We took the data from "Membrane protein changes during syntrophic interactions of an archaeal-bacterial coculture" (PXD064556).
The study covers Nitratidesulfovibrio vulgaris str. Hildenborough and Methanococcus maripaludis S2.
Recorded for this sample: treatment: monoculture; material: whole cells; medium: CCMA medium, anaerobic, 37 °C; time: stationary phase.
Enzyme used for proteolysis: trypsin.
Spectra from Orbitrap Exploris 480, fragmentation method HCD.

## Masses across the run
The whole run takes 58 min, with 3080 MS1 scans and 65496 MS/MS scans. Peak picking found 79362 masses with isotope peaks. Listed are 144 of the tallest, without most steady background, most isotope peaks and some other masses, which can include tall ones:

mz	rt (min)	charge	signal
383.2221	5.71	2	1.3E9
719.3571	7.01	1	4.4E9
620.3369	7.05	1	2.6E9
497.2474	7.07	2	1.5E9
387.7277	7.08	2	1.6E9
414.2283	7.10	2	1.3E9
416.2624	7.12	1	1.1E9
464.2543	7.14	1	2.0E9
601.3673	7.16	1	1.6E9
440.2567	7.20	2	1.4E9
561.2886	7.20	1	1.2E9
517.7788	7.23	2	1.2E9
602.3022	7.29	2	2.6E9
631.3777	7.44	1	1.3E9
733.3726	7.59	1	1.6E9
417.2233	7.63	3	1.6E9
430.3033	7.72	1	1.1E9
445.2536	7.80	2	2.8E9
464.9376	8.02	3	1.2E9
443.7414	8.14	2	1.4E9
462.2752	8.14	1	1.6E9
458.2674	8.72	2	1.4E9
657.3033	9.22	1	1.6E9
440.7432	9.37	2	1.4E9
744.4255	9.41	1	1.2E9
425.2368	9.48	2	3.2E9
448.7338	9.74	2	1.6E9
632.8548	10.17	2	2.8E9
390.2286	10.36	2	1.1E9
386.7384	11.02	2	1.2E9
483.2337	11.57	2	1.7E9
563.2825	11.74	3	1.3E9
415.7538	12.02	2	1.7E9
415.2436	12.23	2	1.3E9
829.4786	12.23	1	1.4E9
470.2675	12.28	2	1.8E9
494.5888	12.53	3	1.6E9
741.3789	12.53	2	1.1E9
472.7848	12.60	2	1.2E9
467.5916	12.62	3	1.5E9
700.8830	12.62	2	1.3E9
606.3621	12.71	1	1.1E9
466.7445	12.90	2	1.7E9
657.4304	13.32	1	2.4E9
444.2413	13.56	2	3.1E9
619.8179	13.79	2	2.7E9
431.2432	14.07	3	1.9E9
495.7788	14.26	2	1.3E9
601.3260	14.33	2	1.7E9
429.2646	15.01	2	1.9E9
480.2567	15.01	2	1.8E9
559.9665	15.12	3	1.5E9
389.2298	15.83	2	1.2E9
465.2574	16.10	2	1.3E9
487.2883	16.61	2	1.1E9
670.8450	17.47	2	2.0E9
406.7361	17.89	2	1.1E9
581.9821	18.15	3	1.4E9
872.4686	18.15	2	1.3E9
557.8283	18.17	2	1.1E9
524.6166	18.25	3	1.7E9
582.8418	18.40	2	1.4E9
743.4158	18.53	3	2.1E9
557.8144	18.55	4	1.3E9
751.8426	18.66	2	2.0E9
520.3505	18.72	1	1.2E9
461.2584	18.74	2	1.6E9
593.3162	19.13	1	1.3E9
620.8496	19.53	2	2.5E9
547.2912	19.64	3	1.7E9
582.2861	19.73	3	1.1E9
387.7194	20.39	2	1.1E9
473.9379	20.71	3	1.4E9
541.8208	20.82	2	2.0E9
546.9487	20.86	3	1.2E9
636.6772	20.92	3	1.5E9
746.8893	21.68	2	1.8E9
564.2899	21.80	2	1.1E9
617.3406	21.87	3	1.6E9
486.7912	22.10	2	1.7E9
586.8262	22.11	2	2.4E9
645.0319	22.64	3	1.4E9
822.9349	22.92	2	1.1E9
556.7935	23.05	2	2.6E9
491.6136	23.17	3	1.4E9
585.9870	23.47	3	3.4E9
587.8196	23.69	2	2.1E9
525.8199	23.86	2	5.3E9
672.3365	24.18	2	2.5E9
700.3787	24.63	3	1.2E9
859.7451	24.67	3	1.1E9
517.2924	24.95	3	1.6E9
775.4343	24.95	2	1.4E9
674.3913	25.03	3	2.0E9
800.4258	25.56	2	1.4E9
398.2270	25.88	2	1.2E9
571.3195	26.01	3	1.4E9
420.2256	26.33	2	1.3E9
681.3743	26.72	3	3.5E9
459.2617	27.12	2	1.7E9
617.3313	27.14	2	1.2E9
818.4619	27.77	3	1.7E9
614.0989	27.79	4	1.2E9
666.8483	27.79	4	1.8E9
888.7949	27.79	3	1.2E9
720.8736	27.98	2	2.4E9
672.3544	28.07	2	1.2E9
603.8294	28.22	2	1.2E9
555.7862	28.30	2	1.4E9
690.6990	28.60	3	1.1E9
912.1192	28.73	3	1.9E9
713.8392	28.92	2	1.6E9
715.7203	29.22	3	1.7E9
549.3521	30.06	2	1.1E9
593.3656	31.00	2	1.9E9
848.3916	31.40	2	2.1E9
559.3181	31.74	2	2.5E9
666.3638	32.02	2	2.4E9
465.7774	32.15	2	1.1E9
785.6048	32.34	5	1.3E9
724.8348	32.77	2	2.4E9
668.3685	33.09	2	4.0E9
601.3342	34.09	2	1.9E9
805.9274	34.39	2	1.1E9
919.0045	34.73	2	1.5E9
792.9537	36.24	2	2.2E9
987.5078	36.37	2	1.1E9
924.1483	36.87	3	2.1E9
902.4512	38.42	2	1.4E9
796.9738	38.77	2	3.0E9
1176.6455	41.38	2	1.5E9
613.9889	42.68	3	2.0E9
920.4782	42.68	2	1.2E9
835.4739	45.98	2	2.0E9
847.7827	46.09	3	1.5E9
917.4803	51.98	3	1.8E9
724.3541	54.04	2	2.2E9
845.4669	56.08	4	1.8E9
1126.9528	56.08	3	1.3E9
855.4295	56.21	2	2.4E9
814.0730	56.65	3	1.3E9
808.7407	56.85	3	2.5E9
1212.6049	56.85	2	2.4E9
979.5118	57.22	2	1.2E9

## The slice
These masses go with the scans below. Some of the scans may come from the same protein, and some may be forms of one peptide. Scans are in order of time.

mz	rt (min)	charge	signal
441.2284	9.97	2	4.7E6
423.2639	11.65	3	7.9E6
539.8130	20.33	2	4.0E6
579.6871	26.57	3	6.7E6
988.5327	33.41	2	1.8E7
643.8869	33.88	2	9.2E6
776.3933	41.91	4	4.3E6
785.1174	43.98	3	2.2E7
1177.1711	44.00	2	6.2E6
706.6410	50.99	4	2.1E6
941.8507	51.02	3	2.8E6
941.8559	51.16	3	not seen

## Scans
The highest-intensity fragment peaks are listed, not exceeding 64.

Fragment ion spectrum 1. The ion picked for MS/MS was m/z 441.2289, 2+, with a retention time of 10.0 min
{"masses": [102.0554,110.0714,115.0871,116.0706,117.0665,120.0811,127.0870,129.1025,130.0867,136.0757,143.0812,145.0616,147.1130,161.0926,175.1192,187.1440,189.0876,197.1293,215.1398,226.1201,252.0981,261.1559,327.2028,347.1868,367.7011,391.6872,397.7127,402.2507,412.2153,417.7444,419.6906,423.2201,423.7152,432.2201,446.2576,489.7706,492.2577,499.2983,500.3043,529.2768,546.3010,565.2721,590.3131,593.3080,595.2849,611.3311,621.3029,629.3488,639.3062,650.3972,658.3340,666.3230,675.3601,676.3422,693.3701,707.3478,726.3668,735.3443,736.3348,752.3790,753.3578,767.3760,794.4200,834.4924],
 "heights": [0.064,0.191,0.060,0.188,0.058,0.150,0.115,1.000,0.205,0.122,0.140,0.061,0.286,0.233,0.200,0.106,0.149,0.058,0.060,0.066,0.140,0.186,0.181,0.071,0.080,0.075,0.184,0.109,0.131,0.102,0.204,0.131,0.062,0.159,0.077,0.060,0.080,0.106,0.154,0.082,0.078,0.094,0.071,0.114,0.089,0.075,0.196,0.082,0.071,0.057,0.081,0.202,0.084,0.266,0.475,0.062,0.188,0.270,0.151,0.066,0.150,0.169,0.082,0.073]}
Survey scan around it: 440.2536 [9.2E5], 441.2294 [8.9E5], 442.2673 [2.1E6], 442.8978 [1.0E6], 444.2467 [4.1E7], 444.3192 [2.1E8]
Best candidate: STFRENK (confidence 99%)
Peak assignments: 147.1130 (y1+), 261.1559 (y2+), 546.3010 (y4+), 693.3701 (y5+), 347.1868 (y5++), 794.4200 (y6+), 397.7127 (y6++), 189.0876 (b2+), 492.2577 (b4+), 621.3029 (b5+), 735.3443 (b6+), 129.1025 (y1-H2O+), 130.0867 (y1-NH3+), 529.2768 (y4-NH3+), 675.3601 (y5-H2O+), 676.3422 (y5-NH3+), 161.0926 (a2+), 593.3080 (a5+), 707.3478 (a6+), 432.2201 (prec-H2O++), 102.0554 (imm(E)), 120.0811 (imm(F))

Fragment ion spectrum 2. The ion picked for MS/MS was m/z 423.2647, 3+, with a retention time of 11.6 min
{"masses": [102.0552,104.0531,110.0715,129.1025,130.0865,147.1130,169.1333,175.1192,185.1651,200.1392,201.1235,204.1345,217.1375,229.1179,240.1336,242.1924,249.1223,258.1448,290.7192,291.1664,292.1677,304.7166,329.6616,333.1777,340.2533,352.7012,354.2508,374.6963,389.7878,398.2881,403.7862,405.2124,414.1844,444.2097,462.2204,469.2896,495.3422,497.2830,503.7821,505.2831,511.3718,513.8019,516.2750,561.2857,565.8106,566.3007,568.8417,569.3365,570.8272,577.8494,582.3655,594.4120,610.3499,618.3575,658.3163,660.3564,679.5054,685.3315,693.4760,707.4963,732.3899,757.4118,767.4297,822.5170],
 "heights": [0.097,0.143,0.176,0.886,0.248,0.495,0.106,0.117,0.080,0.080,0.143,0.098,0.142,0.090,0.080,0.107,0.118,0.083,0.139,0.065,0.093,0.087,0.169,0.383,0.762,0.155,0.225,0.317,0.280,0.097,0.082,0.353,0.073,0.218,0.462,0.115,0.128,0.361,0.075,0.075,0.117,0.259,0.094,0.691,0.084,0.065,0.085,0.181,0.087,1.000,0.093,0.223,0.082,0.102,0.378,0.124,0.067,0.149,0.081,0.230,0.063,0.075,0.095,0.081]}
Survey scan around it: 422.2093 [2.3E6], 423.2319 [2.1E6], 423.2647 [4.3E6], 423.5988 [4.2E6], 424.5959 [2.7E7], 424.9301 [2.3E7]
Best candidate: IKRLPVVEGEK (confidence 99%)
Peak assignments: 147.1130 (y1+), 333.1777 (y3+), 462.2204 (y4+), 561.2857 (y5+), 660.3564 (y6+), 757.4118 (y7+), 513.8019 (y9++), 577.8494 (y10++), 398.2881 (b3+), 511.3718 (b4+), 304.7166 (b5++), 707.4963 (b6+), 354.2508 (b6++), 403.7862 (b7++), 129.1025 (y1-H2O+), 130.0865 (y1-NH3+), 258.1448 (y2-H2O+), 444.2097 (y4-H2O+), 505.2831 (y9-NH3++), 568.8417 (y10-H2O++), 569.3365 (y10-NH3++), 201.1235 (VE-CO internal), 229.1179 (VE internal), 495.3422 (KRLP internal), 102.0552 (imm(E))

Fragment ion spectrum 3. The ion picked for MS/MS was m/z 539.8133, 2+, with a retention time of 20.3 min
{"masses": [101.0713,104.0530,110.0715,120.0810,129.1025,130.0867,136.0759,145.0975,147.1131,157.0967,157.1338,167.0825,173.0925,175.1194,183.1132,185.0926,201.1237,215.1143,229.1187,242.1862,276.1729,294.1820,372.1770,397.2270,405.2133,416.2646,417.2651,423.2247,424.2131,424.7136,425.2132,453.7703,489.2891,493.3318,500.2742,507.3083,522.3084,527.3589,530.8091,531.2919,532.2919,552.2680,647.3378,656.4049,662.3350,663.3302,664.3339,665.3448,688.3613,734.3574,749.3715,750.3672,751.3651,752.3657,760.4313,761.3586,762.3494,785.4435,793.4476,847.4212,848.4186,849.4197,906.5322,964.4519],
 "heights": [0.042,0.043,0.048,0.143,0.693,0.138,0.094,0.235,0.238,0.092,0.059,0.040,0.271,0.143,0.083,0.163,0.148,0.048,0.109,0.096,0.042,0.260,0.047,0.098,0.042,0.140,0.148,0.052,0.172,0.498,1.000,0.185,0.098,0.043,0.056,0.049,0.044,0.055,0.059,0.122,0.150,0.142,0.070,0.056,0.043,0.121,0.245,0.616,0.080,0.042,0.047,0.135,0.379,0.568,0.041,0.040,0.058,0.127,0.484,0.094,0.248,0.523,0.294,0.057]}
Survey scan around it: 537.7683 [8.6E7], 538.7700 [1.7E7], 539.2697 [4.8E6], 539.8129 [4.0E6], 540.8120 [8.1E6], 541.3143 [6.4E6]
Best candidate: TAIKIEEFK (confidence 99%)
Peak assignments: 147.1131 (y1+), 294.1820 (y2+), 423.2247 (y3+), 552.2680 (y4+), 793.4476 (y6+), 397.2270 (y6++), 906.5322 (y7+), 453.7703 (y7++), 489.2891 (y8++), 173.0925 (b2+), 527.3589 (b5+), 656.4049 (b6+), 785.4435 (b7+), 129.1025 (y1-H2O+), 130.0867 (y1-NH3+), 276.1729 (y2-H2O+), 405.2133 (y3-H2O+), 647.3378 (y5-H2O+), 145.0975 (a2+), 530.8091 (prec-H2O++), 372.1770 (IEE internal), 500.2742 (KIEE internal), 120.0810 (imm(F))

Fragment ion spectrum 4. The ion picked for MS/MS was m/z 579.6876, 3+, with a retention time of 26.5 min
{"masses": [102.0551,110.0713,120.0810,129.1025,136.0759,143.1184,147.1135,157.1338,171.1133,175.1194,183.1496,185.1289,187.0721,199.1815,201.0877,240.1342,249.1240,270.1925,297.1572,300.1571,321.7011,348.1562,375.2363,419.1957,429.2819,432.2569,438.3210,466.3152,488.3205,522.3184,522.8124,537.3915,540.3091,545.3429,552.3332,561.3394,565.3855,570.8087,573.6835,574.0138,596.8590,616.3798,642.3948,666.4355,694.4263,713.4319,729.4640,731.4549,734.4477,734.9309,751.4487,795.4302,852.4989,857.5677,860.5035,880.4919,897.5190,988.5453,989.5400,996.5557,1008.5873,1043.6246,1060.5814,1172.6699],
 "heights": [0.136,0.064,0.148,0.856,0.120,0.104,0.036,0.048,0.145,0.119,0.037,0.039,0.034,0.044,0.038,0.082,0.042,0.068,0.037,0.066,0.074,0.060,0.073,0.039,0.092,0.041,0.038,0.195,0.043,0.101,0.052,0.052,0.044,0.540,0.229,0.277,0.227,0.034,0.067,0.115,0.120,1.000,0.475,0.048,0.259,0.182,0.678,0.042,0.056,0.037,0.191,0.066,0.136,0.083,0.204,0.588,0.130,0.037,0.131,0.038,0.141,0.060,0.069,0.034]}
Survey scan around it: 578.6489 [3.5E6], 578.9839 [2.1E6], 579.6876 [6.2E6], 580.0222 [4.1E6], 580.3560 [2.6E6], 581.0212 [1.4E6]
Best candidate: RLPVVEGEKLAGIVTR (confidence 99%)
Peak assignments: 175.1194 (y1+), 375.2363 (y3+), 488.3205 (y4+), 545.3429 (y5+), 616.3798 (y6+), 729.4640 (y7+), 857.5677 (y8+), 429.2819 (y8++), 1043.6246 (y10+), 522.3184 (y10++), 1172.6699 (y11+), 270.1925 (b2+), 466.3152 (b4+), 565.3855 (b5+), 694.4263 (b6+), 751.4487 (b7+), 880.4919 (b8+), 1008.5873 (b9+), 561.3394 (b10++), 596.8590 (b11++), 552.3332 (b10-H2O++), 438.3210 (a4+), 537.3915 (a5+), 666.4355 (a6+), 852.4989 (a8+), 573.6835 (prec-H2O+++), 574.0138 (prec-NH3+++), 157.1338 (LA-CO internal), 185.1289 (LA internal), 187.0721 (EG internal), 102.0551 (imm(E))
Another precursor seems to contribute: VAEFAPIAVSR, charge 2, m/z 580.33; its peaks: 171.1133 (b2+), 300.1571 (b3+), 432.2569 (y4+), 642.3948 (y6+), 713.4319 (y7+), 860.5035 (y8+), 989.5400 (y9+), 1060.5814 (y10+)

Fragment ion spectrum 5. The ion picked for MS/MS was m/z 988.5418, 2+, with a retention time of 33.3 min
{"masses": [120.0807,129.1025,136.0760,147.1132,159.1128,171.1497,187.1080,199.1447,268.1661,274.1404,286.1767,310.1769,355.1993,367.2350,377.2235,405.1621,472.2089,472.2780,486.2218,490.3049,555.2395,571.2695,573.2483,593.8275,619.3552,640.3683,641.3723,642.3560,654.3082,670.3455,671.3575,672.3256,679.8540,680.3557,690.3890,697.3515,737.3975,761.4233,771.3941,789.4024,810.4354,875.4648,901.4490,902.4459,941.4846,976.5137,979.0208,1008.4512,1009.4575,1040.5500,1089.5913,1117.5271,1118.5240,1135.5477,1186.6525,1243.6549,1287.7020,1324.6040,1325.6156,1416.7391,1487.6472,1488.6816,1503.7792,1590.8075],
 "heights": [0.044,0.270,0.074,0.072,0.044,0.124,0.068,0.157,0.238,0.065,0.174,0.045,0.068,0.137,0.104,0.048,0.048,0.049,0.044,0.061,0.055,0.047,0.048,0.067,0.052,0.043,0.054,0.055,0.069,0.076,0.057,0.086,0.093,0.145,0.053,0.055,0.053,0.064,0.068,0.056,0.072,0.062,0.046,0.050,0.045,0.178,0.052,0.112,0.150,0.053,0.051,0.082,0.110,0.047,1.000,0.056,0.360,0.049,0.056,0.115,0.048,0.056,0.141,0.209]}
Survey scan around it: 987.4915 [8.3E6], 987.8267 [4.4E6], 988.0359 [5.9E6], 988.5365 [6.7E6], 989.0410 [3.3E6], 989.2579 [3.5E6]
Best candidate: VVSVSSETPITNAAEIMVK selected as M+1 (confidence 90%)
Peak assignments: 147.1132 (y1+), 377.2235 (y3+), 490.3049 (y4+), 619.3552 (y5+), 690.3890 (y6+), 761.4233 (y7+), 875.4648 (y8+), 976.5137 (y9+), 1089.5913 (y10+), 1186.6525 (y11+), 593.8275 (y11++), 1287.7020 (y12+), 1416.7391 (y13+), 1503.7792 (y14+), 1590.8075 (y15+), 199.1447 (b2+), 286.1767 (b3+), 472.2780 (b5+), 789.4024 (b8+), 129.1025 (y1-H2O+), 268.1661 (b3-H2O+), 367.2350 (b4-H2O+), 670.3455 (b7-H2O+), 771.3941 (b8-H2O+), 171.1497 (a2+), 979.0208 (prec-H2O++), 159.1128 (VS-CO internal), 187.1080 (VS internal), 274.1404 (SVS internal), 405.1621 (SSET internal)

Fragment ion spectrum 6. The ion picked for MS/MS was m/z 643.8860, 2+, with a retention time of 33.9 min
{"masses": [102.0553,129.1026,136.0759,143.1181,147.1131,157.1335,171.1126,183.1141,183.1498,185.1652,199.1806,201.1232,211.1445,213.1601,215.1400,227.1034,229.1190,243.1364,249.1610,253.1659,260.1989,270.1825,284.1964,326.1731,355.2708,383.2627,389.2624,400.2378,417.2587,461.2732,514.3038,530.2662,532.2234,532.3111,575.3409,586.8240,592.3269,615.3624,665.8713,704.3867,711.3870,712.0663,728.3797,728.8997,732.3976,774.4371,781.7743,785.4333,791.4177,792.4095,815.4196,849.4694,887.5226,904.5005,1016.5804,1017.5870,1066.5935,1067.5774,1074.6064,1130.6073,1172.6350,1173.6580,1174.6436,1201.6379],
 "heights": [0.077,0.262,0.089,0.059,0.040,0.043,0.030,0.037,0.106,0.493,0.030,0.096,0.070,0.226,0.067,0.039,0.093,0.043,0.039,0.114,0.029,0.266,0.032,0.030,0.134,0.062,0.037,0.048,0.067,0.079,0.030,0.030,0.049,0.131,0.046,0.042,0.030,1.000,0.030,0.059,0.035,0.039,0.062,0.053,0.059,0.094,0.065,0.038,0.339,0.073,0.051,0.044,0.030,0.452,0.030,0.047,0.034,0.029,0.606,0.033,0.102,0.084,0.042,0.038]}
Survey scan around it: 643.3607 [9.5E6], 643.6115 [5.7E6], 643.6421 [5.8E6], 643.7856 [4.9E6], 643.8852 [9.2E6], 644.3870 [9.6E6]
Best candidate: LVGILSESDIIK (confidence 75%); alternatively LVGLLSESDIIK (confidence 25%)
Peak assignments for the first candidate: 147.1131 (y1+), 260.1989 (y2+), 575.3409 (y5+), 704.3867 (y6+), 791.4177 (y7+), 904.5005 (y8+), 1017.5870 (y9+), 1074.6064 (y10+), 213.1601 (b2+), 270.1825 (b3+), 383.2627 (b4+), 129.1026 (y1-H2O+), 355.2708 (y3-H2O+), 185.1652 (a2+), 143.1181 (GI-CO internal), 171.1126 (GI internal), 183.1141 (LS-H2O internal), 201.1232 (LS internal), 284.1964 (GIL internal), 102.0553 (imm(E))
Another precursor seems to contribute: IDPLTMEKLSLKAGDAIEIAGKEK, charge 4, m/z 643.36; its peaks: 229.1190 (b2+), 326.1731 (b3+), 461.2732 (y4+), 532.3111 (y5+), 774.4371 (y7+), 887.5226 (y8+), 1130.6073 (y11+), 1201.6379 (y12+)

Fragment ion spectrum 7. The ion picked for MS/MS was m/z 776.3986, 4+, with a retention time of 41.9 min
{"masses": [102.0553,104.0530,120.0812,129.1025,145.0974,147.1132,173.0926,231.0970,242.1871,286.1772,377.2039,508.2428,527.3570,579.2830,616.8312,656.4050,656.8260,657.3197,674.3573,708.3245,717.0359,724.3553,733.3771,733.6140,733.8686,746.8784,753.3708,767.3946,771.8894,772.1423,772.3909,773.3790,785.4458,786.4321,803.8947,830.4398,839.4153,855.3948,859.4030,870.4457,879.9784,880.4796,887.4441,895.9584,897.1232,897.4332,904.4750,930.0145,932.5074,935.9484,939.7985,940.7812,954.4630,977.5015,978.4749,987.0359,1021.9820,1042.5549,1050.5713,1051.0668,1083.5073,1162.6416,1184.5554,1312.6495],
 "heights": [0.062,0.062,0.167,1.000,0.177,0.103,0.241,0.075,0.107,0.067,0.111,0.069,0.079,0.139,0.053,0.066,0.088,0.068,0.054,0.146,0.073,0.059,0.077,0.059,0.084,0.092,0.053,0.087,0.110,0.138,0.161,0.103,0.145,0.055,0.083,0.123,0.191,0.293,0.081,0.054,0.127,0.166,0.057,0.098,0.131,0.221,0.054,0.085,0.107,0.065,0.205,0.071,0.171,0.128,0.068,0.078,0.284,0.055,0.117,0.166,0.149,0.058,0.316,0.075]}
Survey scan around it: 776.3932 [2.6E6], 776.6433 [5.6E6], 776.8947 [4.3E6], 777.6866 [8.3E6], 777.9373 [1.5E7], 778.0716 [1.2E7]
Against scan 3, this peptide measures about 2023.95 Da heavier. Recurring here: that scan's b2+, b5+, b6+, b7+ and y1+.
Best candidate: TAIKIEEFKGDMENALKTEVFEAMTEK (confidence 90%)
Peak assignments: 147.1132 (y1+), 377.2039 (y3+), 508.2428 (y4+), 579.2830 (y5+), 708.3245 (y6+), 855.3948 (y7+), 954.4630 (y8+), 1083.5073 (y9+), 1184.5554 (y10+), 1312.6495 (y11+), 656.8260 (y11++), 935.9484 (y16++), 1021.9820 (y18++), 724.3553 (y19+++), 773.3790 (y20+++), 859.4030 (y22+++), 939.7985 (y24+++), 977.5015 (y25+++), 173.0926 (b2+), 286.1772 (b3+), 527.3570 (b5+), 656.4050 (b6+), 785.4458 (b7+), 932.5074 (b8+), 616.8312 (b11++), 746.8784 (b13++), 803.8947 (b14++), 839.4153 (b15++), 895.9584 (b16++), 717.0359 (b19+++), 129.1025 (y1-H2O+), 887.4441 (b16-NH3++), 145.0974 (a2+), 771.8894 (prec-H2O++++), 772.1423 (prec-NH3++++), 231.0970 (TE internal), 242.1871 (IK internal), 102.0553 (imm(E)), 104.0530 (imm(M)), 120.0812 (imm(F)), 772.3909 (prec-NH3++++ isotope)

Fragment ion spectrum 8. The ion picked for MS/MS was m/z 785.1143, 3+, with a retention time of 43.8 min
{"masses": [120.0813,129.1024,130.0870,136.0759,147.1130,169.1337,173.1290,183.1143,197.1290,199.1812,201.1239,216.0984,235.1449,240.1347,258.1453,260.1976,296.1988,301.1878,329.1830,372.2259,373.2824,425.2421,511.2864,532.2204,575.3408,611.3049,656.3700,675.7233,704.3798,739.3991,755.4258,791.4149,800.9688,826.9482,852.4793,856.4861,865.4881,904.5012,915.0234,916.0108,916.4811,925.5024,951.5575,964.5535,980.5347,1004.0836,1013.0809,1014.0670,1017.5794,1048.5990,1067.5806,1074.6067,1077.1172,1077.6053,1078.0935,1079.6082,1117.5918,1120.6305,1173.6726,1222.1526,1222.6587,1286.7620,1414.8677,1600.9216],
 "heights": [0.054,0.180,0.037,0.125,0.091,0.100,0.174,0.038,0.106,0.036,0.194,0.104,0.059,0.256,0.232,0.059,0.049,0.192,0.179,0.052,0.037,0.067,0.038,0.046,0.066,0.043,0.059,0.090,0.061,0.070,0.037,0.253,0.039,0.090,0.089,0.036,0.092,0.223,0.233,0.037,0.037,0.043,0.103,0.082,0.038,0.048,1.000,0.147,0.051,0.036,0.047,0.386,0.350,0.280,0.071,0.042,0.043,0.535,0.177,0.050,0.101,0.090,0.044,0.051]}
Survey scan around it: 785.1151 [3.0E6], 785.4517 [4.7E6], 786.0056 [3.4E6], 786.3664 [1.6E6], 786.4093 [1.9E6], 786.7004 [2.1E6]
Best candidate: ISGAPVVEGEKLVGILSESDIIK (confidence 75%); alternatively ISGAPVVEGEKLVGLLSESDIIK (confidence 25%)
Peak assignments for the first candidate: 147.1130 (y1+), 260.1976 (y2+), 373.2824 (y3+), 575.3408 (y5+), 704.3798 (y6+), 791.4149 (y7+), 904.5012 (y8+), 1017.5794 (y9+), 1074.6067 (y10+), 1173.6726 (y11+), 1286.7620 (y12+), 1414.8677 (y13+), 1600.9216 (y15+), 800.9688 (y15++), 865.4881 (y16++), 915.0234 (y17++), 964.5535 (y18++), 1013.0809 (y19++), 1048.5990 (y20++), 1077.1172 (y21++), 1120.6305 (y22++), 201.1239 (b2+), 258.1453 (b3+), 329.1830 (b4+), 1067.5806 (b11+), 129.1024 (y1-H2O+), 130.0870 (y1-NH3+), 856.4861 (y16-H2O++), 1004.0836 (y19-H2O++), 183.1143 (b2-H2O+), 240.1347 (b3-H2O+), 173.1290 (a2+), 301.1878 (a4+), 169.1337 (PV-CO internal), 197.1290 (PV internal), 216.0984 (SGA internal), 296.1988 (PVV internal), 425.2421 (PVVE internal), 611.3049 (PVVEGE internal)

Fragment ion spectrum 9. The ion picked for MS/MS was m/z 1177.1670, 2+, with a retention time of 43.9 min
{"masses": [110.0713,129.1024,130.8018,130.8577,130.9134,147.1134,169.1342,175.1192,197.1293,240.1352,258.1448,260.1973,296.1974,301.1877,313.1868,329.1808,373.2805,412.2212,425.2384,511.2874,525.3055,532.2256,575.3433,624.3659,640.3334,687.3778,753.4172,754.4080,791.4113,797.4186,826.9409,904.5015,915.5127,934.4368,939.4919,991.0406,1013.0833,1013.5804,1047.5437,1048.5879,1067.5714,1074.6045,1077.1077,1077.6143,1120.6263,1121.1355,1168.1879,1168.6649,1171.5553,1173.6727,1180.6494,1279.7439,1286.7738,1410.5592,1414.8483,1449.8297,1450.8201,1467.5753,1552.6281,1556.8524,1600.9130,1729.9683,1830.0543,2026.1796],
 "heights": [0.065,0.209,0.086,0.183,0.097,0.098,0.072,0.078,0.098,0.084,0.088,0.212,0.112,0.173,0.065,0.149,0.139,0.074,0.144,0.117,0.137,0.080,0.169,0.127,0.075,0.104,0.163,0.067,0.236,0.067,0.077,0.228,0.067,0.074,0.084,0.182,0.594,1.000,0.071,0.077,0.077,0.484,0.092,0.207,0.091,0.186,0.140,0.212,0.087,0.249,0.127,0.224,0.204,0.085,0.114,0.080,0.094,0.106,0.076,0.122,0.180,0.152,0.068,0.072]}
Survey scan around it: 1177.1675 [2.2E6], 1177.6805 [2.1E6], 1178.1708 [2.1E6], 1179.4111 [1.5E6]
Best candidate: ISGAPVVEGEKLVGILSESDIIK (confidence 75%); alternatively ISGAPVVEGEKLVGLLSESDIIK (confidence 25%)
Peak assignments for the first candidate: 147.1134 (y1+), 260.1973 (y2+), 373.2805 (y3+), 575.3433 (y5+), 791.4113 (y7+), 904.5015 (y8+), 1074.6045 (y10+), 1173.6727 (y11+), 1286.7738 (y12+), 1414.8483 (y13+), 1600.9130 (y15+), 1729.9683 (y16+), 1013.0833 (y19++), 1048.5879 (y20++), 1077.1077 (y21++), 1120.6263 (y22++), 258.1448 (b3+), 329.1808 (b4+), 525.3055 (b6+), 624.3659 (b7+), 753.4172 (b8+), 939.4919 (b10+), 1067.5714 (b11+), 1180.6494 (b12+), 1279.7439 (b13+), 1449.8297 (b15+), 991.0406 (b20++), 129.1024 (y1-H2O+), 240.1352 (b3-H2O+), 301.1877 (a4+), 1168.6649 (prec-NH3++), 169.1342 (PV-CO internal), 197.1293 (PV internal), 296.1974 (PVV internal), 425.2384 (PVVE internal), 1013.5804 (y19++ isotope), 1077.6143 (y21++ isotope), 1121.1355 (y22++ isotope)

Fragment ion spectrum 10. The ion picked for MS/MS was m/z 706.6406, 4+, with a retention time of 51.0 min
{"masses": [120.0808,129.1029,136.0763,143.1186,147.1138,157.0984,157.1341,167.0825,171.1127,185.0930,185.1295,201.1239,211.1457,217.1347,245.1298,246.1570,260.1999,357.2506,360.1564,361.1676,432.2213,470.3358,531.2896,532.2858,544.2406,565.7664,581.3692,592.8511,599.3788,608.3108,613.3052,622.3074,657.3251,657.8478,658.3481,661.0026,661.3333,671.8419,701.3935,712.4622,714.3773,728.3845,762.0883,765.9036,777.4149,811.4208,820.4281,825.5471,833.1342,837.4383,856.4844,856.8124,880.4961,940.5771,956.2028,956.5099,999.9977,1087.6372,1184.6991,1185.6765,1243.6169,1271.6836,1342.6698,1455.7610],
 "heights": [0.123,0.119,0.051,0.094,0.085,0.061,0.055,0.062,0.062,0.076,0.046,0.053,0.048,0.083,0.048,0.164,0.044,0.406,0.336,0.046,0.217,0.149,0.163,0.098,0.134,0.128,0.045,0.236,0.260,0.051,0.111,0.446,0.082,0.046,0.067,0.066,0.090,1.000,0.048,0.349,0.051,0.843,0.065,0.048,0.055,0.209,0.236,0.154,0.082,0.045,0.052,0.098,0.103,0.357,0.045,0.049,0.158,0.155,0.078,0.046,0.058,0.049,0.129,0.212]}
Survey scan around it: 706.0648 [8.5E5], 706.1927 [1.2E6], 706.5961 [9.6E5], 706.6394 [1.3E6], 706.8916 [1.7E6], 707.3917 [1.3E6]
Best candidate: ALTSHDDRFSLVLPSPFDLIELPLK (confidence 99%)
Peak assignments: 147.1138 (y1+), 260.1999 (y2+), 357.2506 (y3+), 470.3358 (y4+), 599.3788 (y5+), 712.4622 (y6+), 825.5471 (y7+), 940.5771 (y8+), 1087.6372 (y9+), 1184.6991 (y10+), 592.8511 (y10++), 185.1295 (b2+), 565.7664 (b10++), 1243.6169 (b11+), 622.3074 (b11++), 1342.6698 (b12+), 671.8419 (b12++), 1455.7610 (b13+), 728.3845 (b13++), 820.4281 (b15++), 999.9977 (b18++), 129.1029 (y1-H2O+), 581.3692 (y5-H2O+), 613.3052 (b11-H2O++), 811.4208 (b15-H2O++), 157.1341 (a2+), 157.0984 (PS-CO internal), 167.0825 (PS-H2O internal), 185.0930 (PS internal), 201.1239 (SL internal), 211.1457 (LP internal), 217.1347 (PF-CO internal), 245.1298 (PF internal), 360.1564 (PFD internal), 544.2406 (PSPFD internal), 657.3251 (PSPFDL internal), 120.0808 (imm(F))

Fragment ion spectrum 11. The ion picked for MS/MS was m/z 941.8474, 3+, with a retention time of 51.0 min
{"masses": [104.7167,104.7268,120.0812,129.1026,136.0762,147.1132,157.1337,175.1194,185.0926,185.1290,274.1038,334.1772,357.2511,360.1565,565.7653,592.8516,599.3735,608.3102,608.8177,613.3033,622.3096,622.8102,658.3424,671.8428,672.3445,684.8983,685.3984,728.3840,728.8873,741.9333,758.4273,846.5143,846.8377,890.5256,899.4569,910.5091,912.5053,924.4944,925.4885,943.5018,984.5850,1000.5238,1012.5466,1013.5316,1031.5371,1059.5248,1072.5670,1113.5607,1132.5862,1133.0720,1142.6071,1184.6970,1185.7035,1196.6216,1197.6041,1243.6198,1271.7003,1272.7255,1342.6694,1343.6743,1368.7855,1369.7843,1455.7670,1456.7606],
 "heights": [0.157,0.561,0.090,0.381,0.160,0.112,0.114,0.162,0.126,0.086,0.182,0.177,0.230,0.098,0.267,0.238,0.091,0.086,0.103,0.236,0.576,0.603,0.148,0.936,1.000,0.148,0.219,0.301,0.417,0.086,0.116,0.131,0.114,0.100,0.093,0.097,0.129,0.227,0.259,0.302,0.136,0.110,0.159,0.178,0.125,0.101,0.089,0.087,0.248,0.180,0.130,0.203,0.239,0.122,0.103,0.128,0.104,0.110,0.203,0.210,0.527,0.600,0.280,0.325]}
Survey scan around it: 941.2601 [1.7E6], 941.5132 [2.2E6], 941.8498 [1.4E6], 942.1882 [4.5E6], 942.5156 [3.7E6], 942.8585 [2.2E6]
The same neutral mass as scan 10, in a different charge state and at about the same time. Recurring here: scan 10's b12++, b13+, b13++, y1+, y3+, y5+, y10+ and y10++.
Best candidate: ALTSHDDRFSLVLPSPFDLIELPLK (confidence 90%)
Peak assignments: 147.1132 (y1+), 357.2511 (y3+), 599.3735 (y5+), 1184.6970 (y10+), 592.8516 (y10++), 1368.7855 (y12+), 684.8983 (y12++), 185.1290 (b2+), 565.7653 (b10++), 1243.6198 (b11+), 622.3096 (b11++), 1342.6694 (b12+), 671.8428 (b12++), 1455.7670 (b13+), 728.3840 (b13++), 129.1026 (y1-H2O+), 613.3033 (b11-H2O++), 157.1337 (a2+), 360.1565 (PFD internal), 120.0812 (imm(F)), 622.8102 (b11++ isotope), 672.3445 (b12++ isotope), 685.3984 (y12++ isotope), 728.8873 (b13++ isotope), 1185.7035 (y10+ isotope), 1343.6743 (b12+ isotope), 1369.7843 (y12+ isotope), 1456.7606 (b13+ isotope)

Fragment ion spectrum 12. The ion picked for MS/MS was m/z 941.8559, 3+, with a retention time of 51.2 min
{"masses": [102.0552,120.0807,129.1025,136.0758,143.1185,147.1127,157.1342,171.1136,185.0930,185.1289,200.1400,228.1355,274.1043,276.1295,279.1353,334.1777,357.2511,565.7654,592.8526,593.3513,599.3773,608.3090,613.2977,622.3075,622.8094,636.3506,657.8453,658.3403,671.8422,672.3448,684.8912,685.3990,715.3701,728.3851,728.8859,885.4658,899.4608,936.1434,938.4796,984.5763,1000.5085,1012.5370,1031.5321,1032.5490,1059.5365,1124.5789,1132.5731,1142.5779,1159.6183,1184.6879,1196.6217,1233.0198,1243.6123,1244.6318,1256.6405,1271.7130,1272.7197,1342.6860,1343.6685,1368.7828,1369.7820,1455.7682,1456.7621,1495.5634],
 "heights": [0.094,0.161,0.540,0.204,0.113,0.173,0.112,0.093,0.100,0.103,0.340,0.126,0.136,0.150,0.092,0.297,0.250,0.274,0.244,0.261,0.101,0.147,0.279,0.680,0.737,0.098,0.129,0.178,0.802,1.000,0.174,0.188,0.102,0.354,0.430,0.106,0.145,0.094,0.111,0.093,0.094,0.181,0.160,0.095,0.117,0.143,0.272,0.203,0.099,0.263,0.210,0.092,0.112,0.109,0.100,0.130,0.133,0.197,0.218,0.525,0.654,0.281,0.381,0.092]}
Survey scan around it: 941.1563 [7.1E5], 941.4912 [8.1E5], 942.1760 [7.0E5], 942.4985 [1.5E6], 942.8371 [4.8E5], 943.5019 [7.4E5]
Same neutral mass as scan 10, in a different charge state and at about the same time. Recurring here: scan 10's b12++, b13+, b13++, y1+, y3+, y5+, y10+ and y10++.
Best candidate: ALTSHDDRFSLVLPSPFDLIELPLK (confidence 90%)
Peak assignments: 147.1127 (y1+), 357.2511 (y3+), 599.3773 (y5+), 1184.6879 (y10+), 592.8526 (y10++), 1271.7130 (y11+), 1368.7828 (y12+), 684.8912 (y12++), 185.1289 (b2+), 565.7654 (b10++), 1243.6123 (b11+), 622.3075 (b11++), 1342.6860 (b12+), 671.8422 (b12++), 1455.7682 (b13+), 728.3851 (b13++), 129.1025 (y1-H2O+), 613.2977 (b11-H2O++), 157.1342 (a2+), 715.3701 (PFDLIE internal), 102.0552 (imm(E)), 120.0807 (imm(F)), 593.3513 (y10++ isotope), 622.8094 (b11++ isotope), 672.3448 (b12++ isotope), 685.3990 (y12++ isotope), 728.8859 (b13++ isotope), 1272.7197 (y11+ isotope), 1369.7820 (y12+ isotope), 1456.7621 (b13+ isotope)

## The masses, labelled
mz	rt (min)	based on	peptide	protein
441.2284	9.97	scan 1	STFRENK	CBS domain-containing protein (Q6M0J2)
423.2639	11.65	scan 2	IKRLPVVEGEK	CBS domain-containing protein (Q6M0J2)
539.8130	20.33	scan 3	TAIKIEEFK	CBS domain-containing protein (Q6M0J2)
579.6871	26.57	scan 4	RLPVVEGEKLAGIVTR	CBS domain-containing protein (Q6M0J2)
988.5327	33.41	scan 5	VVSVSSETPITNAAEIMVK selected as M+1	CBS domain-containing protein (Q6M0J2)
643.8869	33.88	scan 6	LVGILSESDIIK (I or L uncertain)	CBS domain-containing protein (Q6M0J2)
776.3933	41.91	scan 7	TAIKIEEFKGDMENALKTEVFEAMTEK	CBS domain-containing protein (Q6M0J2)
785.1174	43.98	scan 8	ISGAPVVEGEKLVGILSESDIIK (I or L uncertain)	CBS domain-containing protein (Q6M0J2)
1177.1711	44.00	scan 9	ISGAPVVEGEKLVGILSESDIIK (I or L uncertain)	CBS domain-containing protein (Q6M0J2)
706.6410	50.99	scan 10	ALTSHDDRFSLVLPSPFDLIELPLK	CBS domain-containing protein (Q6M0J2)
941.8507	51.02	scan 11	ALTSHDDRFSLVLPSPFDLIELPLK	CBS domain-containing protein (Q6M0J2)
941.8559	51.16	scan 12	ALTSHDDRFSLVLPSPFDLIELPLK	CBS domain-containing protein (Q6M0J2)

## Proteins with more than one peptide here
- Scans 1, 2, 3, 4, 5, 6, 7, 8, 9, 10, 11 and 12: 9 peptides of CBS domain-containing protein (MMP0278, Q6M0J2). These scans cover residues 25-125 and 128-145 of its 153 residues.